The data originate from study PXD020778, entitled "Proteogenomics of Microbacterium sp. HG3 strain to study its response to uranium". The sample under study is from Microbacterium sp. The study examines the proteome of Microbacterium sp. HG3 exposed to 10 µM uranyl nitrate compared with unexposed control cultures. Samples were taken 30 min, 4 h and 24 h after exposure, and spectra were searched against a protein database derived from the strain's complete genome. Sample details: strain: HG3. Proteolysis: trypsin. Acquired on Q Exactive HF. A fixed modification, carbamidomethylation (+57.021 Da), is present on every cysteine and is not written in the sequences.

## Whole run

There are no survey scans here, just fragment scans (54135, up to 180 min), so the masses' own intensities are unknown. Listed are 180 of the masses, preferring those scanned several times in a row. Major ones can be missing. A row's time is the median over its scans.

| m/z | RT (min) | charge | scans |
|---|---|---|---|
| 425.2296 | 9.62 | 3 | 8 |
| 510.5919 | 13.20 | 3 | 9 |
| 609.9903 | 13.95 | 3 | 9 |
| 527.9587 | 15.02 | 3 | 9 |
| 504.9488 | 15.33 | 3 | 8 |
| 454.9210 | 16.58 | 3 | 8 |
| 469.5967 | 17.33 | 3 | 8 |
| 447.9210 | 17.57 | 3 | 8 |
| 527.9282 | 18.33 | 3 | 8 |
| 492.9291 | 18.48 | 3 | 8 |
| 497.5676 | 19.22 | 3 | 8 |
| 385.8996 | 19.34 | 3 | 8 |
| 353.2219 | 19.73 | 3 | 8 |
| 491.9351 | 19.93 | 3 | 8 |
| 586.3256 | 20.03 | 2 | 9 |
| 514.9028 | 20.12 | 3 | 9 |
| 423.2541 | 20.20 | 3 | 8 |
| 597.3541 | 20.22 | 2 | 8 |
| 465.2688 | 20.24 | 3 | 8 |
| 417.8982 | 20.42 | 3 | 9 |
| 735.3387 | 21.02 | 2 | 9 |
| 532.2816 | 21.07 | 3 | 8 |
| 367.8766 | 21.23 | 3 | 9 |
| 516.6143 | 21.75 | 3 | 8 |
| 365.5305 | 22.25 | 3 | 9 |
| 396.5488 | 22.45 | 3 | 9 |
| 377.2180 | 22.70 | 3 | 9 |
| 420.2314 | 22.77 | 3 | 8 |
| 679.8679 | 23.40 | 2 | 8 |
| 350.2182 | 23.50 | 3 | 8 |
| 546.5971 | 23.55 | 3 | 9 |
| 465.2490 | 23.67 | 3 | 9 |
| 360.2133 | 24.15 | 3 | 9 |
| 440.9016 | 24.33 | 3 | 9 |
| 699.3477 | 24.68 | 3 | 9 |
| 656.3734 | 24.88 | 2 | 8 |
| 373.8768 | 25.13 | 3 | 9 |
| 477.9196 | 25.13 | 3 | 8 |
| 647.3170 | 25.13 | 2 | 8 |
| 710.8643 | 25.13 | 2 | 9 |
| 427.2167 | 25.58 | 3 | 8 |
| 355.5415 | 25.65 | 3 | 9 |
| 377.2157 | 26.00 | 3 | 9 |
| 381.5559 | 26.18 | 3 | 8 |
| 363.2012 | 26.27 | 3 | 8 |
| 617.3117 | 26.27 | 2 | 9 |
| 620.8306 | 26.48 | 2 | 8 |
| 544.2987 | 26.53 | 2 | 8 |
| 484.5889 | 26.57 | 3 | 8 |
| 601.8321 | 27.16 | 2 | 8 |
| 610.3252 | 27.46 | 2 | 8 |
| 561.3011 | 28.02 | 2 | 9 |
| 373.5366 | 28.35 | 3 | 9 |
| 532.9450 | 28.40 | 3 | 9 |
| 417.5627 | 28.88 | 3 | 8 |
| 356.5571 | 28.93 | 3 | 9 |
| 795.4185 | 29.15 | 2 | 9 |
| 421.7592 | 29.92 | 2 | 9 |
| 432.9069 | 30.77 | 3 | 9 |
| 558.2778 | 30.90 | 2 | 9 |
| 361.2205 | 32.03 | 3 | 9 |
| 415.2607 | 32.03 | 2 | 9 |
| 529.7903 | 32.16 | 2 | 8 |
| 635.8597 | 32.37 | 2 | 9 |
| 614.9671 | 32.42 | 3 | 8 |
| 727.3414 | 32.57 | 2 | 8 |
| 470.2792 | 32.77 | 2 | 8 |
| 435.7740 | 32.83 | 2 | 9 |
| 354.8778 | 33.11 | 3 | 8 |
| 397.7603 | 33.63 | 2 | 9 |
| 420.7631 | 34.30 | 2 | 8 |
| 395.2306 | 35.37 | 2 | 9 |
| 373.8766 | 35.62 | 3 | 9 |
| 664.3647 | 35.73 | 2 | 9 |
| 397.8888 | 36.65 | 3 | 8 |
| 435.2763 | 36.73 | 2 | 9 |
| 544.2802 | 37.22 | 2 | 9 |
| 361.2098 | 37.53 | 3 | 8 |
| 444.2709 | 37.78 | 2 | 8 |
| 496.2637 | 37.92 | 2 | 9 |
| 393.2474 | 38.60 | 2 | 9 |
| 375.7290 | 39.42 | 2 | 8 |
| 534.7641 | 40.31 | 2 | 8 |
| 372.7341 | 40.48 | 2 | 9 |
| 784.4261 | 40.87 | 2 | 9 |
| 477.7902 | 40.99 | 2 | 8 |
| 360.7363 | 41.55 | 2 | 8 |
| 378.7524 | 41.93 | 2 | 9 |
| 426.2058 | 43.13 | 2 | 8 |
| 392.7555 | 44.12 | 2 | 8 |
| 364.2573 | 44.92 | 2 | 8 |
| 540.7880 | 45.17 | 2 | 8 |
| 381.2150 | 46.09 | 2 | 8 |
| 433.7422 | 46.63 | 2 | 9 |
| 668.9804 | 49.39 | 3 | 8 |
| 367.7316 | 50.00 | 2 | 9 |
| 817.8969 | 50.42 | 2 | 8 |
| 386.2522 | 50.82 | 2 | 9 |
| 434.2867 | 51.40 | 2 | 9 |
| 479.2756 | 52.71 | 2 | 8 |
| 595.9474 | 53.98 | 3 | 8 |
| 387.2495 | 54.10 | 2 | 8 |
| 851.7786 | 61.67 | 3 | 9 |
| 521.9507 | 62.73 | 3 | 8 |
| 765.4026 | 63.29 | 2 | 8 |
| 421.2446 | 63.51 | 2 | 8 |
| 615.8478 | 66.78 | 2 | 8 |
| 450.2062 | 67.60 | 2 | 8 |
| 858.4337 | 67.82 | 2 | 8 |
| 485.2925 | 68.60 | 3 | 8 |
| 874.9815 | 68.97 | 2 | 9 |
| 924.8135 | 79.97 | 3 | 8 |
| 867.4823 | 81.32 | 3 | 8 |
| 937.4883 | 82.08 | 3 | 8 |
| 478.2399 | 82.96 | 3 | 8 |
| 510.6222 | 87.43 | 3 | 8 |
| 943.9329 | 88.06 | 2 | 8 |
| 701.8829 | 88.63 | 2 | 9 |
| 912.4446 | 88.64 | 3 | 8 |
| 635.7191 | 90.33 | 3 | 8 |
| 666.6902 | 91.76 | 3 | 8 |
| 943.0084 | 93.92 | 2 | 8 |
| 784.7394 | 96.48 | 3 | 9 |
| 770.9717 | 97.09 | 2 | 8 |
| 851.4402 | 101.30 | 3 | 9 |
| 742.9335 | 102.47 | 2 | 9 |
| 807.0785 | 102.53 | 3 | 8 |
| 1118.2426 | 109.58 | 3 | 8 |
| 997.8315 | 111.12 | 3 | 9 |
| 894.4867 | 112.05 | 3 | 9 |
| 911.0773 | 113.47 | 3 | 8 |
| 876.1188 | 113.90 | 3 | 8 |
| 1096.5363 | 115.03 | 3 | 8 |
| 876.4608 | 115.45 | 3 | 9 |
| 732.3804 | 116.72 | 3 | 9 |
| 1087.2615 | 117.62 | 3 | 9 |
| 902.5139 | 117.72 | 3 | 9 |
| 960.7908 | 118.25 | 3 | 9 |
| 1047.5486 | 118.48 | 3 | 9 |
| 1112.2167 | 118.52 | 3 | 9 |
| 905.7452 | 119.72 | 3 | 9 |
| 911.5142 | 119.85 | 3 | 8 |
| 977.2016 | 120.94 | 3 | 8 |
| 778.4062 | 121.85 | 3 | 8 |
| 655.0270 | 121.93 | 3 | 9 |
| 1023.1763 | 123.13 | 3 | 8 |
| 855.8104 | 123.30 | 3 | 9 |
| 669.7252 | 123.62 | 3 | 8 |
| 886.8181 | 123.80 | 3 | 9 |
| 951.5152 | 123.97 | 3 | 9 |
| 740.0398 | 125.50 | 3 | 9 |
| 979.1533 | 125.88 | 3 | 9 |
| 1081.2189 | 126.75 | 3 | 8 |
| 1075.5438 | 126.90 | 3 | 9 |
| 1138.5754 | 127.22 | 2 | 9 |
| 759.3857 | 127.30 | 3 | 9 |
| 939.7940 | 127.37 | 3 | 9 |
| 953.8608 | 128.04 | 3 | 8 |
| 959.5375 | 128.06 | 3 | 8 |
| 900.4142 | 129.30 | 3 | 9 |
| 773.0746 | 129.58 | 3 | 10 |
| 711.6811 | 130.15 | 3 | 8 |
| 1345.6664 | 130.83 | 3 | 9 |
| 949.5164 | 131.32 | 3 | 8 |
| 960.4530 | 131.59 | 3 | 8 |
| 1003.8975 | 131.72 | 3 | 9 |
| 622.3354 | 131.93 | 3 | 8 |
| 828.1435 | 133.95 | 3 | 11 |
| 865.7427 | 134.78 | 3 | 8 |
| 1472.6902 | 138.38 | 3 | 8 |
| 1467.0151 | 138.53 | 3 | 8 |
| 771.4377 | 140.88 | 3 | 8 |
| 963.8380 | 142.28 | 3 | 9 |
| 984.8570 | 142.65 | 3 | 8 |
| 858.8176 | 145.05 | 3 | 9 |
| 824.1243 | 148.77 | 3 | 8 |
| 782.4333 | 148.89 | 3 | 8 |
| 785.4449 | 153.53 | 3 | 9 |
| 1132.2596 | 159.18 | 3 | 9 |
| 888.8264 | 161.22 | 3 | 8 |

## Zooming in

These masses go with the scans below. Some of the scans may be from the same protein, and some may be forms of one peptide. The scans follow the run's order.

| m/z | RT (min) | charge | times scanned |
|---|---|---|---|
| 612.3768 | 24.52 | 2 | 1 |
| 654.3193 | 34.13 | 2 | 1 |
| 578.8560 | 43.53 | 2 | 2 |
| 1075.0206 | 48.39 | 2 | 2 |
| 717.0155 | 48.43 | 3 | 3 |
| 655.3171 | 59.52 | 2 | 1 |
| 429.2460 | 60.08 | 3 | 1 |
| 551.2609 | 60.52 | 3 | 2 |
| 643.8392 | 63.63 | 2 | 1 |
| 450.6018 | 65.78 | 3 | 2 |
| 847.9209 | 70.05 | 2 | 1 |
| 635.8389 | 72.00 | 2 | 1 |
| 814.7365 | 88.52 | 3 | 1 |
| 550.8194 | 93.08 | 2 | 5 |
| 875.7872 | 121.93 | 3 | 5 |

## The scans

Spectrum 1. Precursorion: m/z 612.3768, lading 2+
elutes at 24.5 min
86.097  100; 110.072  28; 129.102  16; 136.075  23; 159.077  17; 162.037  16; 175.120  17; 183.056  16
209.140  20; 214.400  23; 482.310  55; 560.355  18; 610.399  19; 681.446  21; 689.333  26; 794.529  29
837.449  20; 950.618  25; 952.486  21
Likeliest peptide: SSVGVIAKPPIR (confidence 99%)
Protein: Dihydrolipoamide acetyltransferase component of pyruvate dehydrogenase complex (MLI01_03260, A0A4Y4B106, Microbacterium maritypicum)
Assigned peaks:
y1 175.120
y4 482.310
y6 681.446
y7 794.529
y9 950.618
y11-NH3²⁺ 560.355
imm(L/I) 86.097

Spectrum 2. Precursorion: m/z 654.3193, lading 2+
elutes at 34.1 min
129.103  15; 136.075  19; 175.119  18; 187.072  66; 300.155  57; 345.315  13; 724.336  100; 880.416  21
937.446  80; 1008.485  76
Likeliest peptide: DALAGGVGGTYGGGR (confidence 90%)
Assigned peaks:
y1 175.119
y8 724.336
y11 937.446
y12 1008.485
b2 187.072
b3 300.155
imm(Y) 136.075

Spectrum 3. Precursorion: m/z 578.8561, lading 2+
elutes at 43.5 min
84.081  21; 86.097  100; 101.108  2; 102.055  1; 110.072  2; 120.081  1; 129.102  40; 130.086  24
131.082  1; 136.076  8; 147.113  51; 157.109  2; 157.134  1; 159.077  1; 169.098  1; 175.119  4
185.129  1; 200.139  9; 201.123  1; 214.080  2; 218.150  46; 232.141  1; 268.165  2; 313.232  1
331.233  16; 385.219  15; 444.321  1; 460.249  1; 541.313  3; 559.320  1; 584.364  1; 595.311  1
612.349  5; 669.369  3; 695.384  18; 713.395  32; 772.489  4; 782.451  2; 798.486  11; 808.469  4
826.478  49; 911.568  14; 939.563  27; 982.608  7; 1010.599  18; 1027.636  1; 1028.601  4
Likeliest peptide: RLDGVATILAK (confidence 99%)
Protein: DEAD/DEAH box helicase (NMQ05_10520, A0ACD4B272, Microbacterium maritypicum)
Assigned peaks:
y1 147.113
y2 218.150
y3 331.233
y4 444.321
y8 772.489
b3 385.219
b5 541.313
b6 612.349
b7 713.395
b8 826.478
b9 939.563
b10 1010.599
y1-H2O 129.102
y1-NH3 130.086
y2-H2O 200.139
y2-NH3 201.123
b7-H2O 695.384
b8-H2O 808.469
a8 798.486
a9 911.568
a10 982.608
int LA-CO 157.134
int LA 185.129
imm(K-NH3) 84.081
imm(L/I) 86.097
imm(K) 101.108

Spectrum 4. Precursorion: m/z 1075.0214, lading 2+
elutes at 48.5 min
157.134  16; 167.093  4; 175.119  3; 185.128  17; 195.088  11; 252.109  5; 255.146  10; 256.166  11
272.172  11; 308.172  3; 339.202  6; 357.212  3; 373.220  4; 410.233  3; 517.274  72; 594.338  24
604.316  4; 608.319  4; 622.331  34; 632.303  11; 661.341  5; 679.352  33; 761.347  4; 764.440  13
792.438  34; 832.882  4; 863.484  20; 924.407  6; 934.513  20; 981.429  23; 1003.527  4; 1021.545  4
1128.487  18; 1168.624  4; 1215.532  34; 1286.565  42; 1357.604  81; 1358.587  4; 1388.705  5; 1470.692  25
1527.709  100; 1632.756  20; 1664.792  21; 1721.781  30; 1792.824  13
Likeliest peptide: AIATAGHGIAASFGYEDGSTPR (confidence 99%)
Assigned peaks:
y1 175.119
y2 272.172
y3 373.220
y5 517.274
y6 632.303
y7 761.347
y8 924.407
y9 981.429
y10 1128.487
y11 1215.532
y12 1286.565
y13 1357.604
y14 1470.692
y15 1527.709
y16²⁺ 832.882
y17 1721.781
y18 1792.824
b2 185.128
b3 256.166
b4 357.212
b7 622.331
b8 679.352
b9 792.438
b10 863.484
b11 934.513
b12 1021.545
b13 1168.624
b15 1388.705
b17 1632.756
y2-NH3 255.146
b4-H2O 339.202
b7-H2O 604.316
b8-H2O 661.341
b12-H2O 1003.527
a2 157.134
a7 594.338
a9 764.440
int GH-CO 167.093
int GH 195.088
int GHG 252.109
int HGI 308.172

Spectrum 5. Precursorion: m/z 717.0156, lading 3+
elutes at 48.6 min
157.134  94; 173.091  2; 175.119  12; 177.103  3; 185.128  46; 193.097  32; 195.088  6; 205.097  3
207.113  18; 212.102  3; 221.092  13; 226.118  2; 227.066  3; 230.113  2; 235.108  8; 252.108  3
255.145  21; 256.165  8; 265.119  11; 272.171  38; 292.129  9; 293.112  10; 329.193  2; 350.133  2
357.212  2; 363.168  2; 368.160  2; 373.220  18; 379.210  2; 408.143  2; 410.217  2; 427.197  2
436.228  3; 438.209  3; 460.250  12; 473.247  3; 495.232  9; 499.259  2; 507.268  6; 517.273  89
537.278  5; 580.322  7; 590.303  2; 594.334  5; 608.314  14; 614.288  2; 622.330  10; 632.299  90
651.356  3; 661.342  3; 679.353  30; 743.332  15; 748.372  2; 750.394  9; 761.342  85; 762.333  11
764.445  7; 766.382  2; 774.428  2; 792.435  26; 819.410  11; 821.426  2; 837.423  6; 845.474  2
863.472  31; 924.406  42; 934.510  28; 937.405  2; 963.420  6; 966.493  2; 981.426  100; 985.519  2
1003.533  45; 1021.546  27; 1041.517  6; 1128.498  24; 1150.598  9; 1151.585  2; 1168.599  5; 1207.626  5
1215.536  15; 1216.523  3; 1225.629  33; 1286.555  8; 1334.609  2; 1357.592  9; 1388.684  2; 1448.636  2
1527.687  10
Same neutral mass as scan 4, at another charge and at about the same time. Shared peaks include that scan's y6, y7, y8, y9, y10, y11, y12 and y13.
Likeliest peptide: AIATAGHGIAASFGYEDGSTPR (confidence 99%)
Assigned peaks:
y1 175.119
y2 272.171
y3 373.220
y4 460.250
y5 517.273
y6 632.299
y7 761.342
y8 924.406
y9 981.426
y10 1128.498
y11 1215.536
y12 1286.555
y13 1357.592
b2 185.128
b3 256.165
b4 357.212
b7 622.330
b8 679.353
b9 792.435
b10 863.472
b11 934.510
b12 1021.546
b13 1168.599
b14 1225.629
b15 1388.684
y2-NH3 255.145
y5-H2O 499.259
y6-H2O 614.288
y7-H2O 743.332
y9-H2O 963.420
b8-H2O 661.342
b9-H2O 774.428
b12-H2O 1003.533
b13-H2O 1150.598
b14-H2O 1207.626
a2 157.134
a7 594.334
a8 651.356
a9 764.445
int AT 173.091
int FG-CO 177.103
int GY-CO 193.097
int GH 195.088
int FG 205.097
int SF-CO 207.113
int TAG-H2O 212.102
int GY 221.092
int TAG 230.113
int SF 235.108
int GHG 252.108
int YE-CO 265.119
int SFG 292.129
int YE 293.112
int GYE 350.133
int ASFG 363.168
int FGY 368.160
int HGIA 379.210

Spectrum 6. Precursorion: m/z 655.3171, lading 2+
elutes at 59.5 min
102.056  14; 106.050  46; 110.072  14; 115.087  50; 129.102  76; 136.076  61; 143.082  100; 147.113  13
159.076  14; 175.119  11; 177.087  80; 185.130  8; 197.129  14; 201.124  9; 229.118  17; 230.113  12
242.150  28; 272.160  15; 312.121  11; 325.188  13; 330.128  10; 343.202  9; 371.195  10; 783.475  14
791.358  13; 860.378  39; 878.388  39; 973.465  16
Likeliest peptide: AAVEEAGYSLAAAS (confidence 99%)
Protein: Heavy-metal-associated domain-containing protein (F6W70_17545, A0AAD3X1P2, Microbacterium maritypicum)
Assigned peaks:
y1 106.050
y2 177.087
b2 143.082
b3 242.150
b4 371.195
b8 791.358
b9 878.388
y2-H2O 159.076
y3-H2O 230.113
b9-H2O 860.378
b10-H2O 973.465
a2 115.087
int LA 185.130
int SL 201.124
int VE 229.118
int SLA 272.160
int EEA-H2O 312.121
int EEA 330.128
imm(E) 102.056
imm(Y) 136.076

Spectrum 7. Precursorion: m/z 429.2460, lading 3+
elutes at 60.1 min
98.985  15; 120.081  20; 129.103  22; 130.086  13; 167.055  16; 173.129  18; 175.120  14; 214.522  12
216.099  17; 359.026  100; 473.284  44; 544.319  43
Likeliest peptide: SQNVLSLAAQVR (confidence 90%)
Protein: DEAD/DEAH box helicase (NMQ05_10520, A0ACD4B272, Microbacterium maritypicum)
Assigned peaks:
y1 175.120
y4 473.284
y5 544.319
b2 216.099

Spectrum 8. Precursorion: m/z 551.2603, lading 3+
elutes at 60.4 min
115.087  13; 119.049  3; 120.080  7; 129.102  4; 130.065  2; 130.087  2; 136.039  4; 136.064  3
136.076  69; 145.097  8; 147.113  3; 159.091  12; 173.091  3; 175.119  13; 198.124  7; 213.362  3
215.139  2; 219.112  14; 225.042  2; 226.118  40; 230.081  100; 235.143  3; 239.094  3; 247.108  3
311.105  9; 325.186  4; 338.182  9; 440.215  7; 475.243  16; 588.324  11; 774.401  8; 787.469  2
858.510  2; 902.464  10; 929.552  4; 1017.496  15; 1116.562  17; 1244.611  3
Likeliest peptide: YM[Oxidation]PQVDQWLHYR (confidence 99%)
Protein: Oligoribonuclease (orn, A0ACD4B1E9, Microbacterium maritypicum)
Assigned peaks:
y1 175.119
y2 338.182
y3 475.243
y4 588.324
y5 774.401
y6 902.464
y7 1017.496
y8 1116.562
y9 1244.611
b2 311.105
b2-CH4SO 247.108
int PQ-CO 198.124
int PQ 226.118
int PQV 325.186
int PQVD 440.215
imm(Y) 136.076
imm(W) 159.091

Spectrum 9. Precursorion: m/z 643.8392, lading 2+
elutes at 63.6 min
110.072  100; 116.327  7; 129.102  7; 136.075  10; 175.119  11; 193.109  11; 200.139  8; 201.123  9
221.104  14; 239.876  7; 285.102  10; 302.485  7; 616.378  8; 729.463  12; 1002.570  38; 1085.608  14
Likeliest peptide: HM[Oxidation]SWLASIGLR (confidence 90%)
Protein: DEAD/DEAH box helicase (NMQ05_10520, A0ACD4B272, Microbacterium maritypicum)
Assigned peaks:
y1 175.119
y6 616.378
y7 729.463
y9 1002.570
b2 285.102
y10-CH4SO 1085.608
b2-CH4SO 221.104
int SI 201.123
imm(H) 110.072

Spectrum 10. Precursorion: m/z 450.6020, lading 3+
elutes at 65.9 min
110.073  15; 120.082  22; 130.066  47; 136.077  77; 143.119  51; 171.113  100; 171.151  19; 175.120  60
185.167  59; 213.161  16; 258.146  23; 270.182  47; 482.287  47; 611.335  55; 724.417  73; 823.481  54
Likeliest peptide: SGIVAVVLEGHLR (confidence 99%)
Protein: LacI family transcriptional regulator (F6W70_16560, A0AAD3WZR7, Microbacterium maritypicum)
Assigned peaks:
y1 175.120
y4 482.287
y5 611.335
y6 724.417
y7 823.481
b3 258.146
int GI-CO 143.119
int GI 171.113
int IV-CO 185.167
int IV 213.161
int GIV 270.182
imm(H) 110.073

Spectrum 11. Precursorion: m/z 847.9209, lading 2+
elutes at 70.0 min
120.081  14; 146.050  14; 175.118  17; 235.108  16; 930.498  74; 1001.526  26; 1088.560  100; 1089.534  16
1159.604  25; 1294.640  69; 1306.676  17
Likeliest peptide: SDVSFASAGATLEQVGR (confidence 90%)
Assigned peaks:
y1 175.118
y9 930.498
y10 1001.526
y11 1088.560
y12 1159.604
y13 1306.676
int SF 235.108
imm(F) 120.081

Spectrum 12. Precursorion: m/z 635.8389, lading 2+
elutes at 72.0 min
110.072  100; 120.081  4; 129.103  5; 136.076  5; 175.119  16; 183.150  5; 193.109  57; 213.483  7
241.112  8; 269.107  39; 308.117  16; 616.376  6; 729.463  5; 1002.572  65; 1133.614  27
Against scan 9, the neutral mass is about 16.00 Da lighter. Shared peaks include scan 9's y1, y6, y7 and y9. Moved by the same mass: that scan's b2 to 269.107.
Likeliest peptide: HMSWLASIGLR (confidence 99%)
Protein: DEAD/DEAH box helicase (NMQ05_10520, A0ACD4B272, Microbacterium maritypicum)
Assigned peaks:
y1 175.119
y6 616.376
y7 729.463
y9 1002.572
y10 1133.614
b2 269.107
a2 241.112
imm(H) 110.072

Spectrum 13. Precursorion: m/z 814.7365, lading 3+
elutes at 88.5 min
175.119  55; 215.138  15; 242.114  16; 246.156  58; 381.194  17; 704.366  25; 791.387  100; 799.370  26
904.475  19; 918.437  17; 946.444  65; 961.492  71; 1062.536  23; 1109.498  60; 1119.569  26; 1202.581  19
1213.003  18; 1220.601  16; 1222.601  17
Likeliest peptide: AATHDVGFFYLTGTGISSELEAR (confidence 99%)
Assigned peaks:
y1 175.119
y2 246.156
y6 704.366
y7 791.387
y8 904.475
y9 961.492
y10 1062.536
y11 1119.569
y12 1220.601
b4 381.194
b8 799.370
b9 946.444
b10 1109.498
b11 1222.601
y12-H2O 1202.581
int LT 215.138

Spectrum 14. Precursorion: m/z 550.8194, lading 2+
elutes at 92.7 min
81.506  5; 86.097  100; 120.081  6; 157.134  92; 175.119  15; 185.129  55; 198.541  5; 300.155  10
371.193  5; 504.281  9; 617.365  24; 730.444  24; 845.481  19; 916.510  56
Likeliest peptide: ALADILESIR (confidence 99%)
Protein: Oligoribonuclease (orn, A0ACD4B1E9, Microbacterium maritypicum)
Assigned peaks:
y1 175.119
y4 504.281
y5 617.365
y6 730.444
y7 845.481
y8 916.510
b2 185.129
b4 371.193
a2 157.134
int LAD 300.155
imm(L/I) 86.097

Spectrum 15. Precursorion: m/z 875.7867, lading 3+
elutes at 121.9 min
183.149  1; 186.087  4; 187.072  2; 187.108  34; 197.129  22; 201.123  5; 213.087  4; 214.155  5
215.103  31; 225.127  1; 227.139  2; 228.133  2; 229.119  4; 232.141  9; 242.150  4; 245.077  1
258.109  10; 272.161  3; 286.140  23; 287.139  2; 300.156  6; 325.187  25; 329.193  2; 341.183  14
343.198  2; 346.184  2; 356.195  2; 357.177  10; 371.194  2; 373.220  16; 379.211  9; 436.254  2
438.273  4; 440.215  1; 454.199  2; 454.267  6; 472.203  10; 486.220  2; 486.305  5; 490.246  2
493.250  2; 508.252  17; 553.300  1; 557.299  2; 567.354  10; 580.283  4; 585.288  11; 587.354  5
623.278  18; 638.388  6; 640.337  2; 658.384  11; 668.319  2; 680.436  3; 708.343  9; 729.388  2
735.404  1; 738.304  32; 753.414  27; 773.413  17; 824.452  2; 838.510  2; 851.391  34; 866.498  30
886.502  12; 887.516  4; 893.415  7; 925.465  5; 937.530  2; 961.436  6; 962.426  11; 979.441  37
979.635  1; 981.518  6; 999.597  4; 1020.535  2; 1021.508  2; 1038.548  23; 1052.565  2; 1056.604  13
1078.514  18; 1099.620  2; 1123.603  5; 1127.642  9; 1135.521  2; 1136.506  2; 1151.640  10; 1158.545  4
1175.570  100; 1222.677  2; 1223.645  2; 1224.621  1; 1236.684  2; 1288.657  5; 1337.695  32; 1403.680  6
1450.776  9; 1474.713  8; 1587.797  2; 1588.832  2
Likeliest peptide: DVAADLPDKLIADLPVQLDDEFGR (confidence 99%)
Protein: DEAD/DEAH box helicase (NMQ05_10520, A0ACD4B272, Microbacterium maritypicum)
Assigned peaks:
y2 232.141
y3 379.211
y4 508.252
y5 623.278
y6 738.304
y7 851.391
y8 979.441
y9 1078.514
y10 1175.570
y11 1288.657
y12 1403.680
y13 1474.713
y14 1587.797
b2 215.103
b3 286.140
b4 357.177
b5 472.203
b6 585.288
b9 925.465
b10 1038.548
b11 1151.640
b12 1222.677
b13 1337.695
b14 1450.776
y4-H2O 490.246
y8-H2O 961.436
y8-NH3 962.426
y10-NH3 1158.545
b5-H2O 454.199
b10-H2O 1020.535
a2 187.108
int AD 187.072
int PV 197.129
int DL-CO 201.123
int PD 213.087
int QL-CO 214.155
int VQ 228.133
int DL 229.119
int QL 242.150
int DE 245.077
int AAD 258.109
int ADL 300.156
int PVQ 325.187
int PDK 341.183
int AADL 371.194
int LPVQ 438.273
int LPDK 454.267
int PVQLD 553.300
int PDKLI 567.354
int PDKLIA 638.388

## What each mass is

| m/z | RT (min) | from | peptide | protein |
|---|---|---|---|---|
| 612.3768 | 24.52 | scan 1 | SSVGVIAKPPIR | Dihydrolipoamide acetyltransferase component of pyruvate dehydrogenase complex (A0A4Y4B106) |
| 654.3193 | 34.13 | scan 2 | DALAGGVGGTYGGGR | - |
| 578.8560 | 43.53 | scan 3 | RLDGVATILAK | DEAD/DEAH box helicase (A0ACD4B272) |
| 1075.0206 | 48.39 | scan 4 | AIATAGHGIAASFGYEDGSTPR | - |
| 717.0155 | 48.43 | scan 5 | AIATAGHGIAASFGYEDGSTPR | - |
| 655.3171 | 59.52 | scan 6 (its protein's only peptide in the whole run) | AAVEEAGYSLAAAS | Heavy-metal-associated domain-containing protein (A0AAD3X1P2) (rests on one peptide) |
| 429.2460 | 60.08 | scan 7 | SQNVLSLAAQVR | DEAD/DEAH box helicase (A0ACD4B272) |
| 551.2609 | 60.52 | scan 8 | YM[Oxidation]PQVDQWLHYR | orn |
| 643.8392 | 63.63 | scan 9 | HM[Oxidation]SWLASIGLR | DEAD/DEAH box helicase (A0ACD4B272) |
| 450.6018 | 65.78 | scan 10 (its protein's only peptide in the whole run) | SGIVAVVLEGHLR | LacI family transcriptional regulator (A0AAD3WZR7) (rests on one peptide) |
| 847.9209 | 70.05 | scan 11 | SDVSFASAGATLEQVGR | - |
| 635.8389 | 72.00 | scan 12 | HMSWLASIGLR | DEAD/DEAH box helicase (A0ACD4B272) |
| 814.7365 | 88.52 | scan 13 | AATHDVGFFYLTGTGISSELEAR | - |
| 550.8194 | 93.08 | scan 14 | ALADILESIR | orn |
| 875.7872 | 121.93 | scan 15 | DVAADLPDKLIADLPVQLDDEFGR | DEAD/DEAH box helicase (A0ACD4B272) |

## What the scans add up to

- Scans 3, 7, 9, 12 and 15: 4 peptides of DEAD/DEAH box helicase (NMQ05_10520, A0ACD4B272, Microbacterium maritypicum). These scans cover residues 82-92, 325-335, 353-364 and 444-467 of its 714 residues.
- Scans 8 and 14: 2 peptides of Oligoribonuclease (orn, A0ACD4B1E9, Microbacterium maritypicum). These scans cover residues 121-132 and 163-172 of its 208 residues.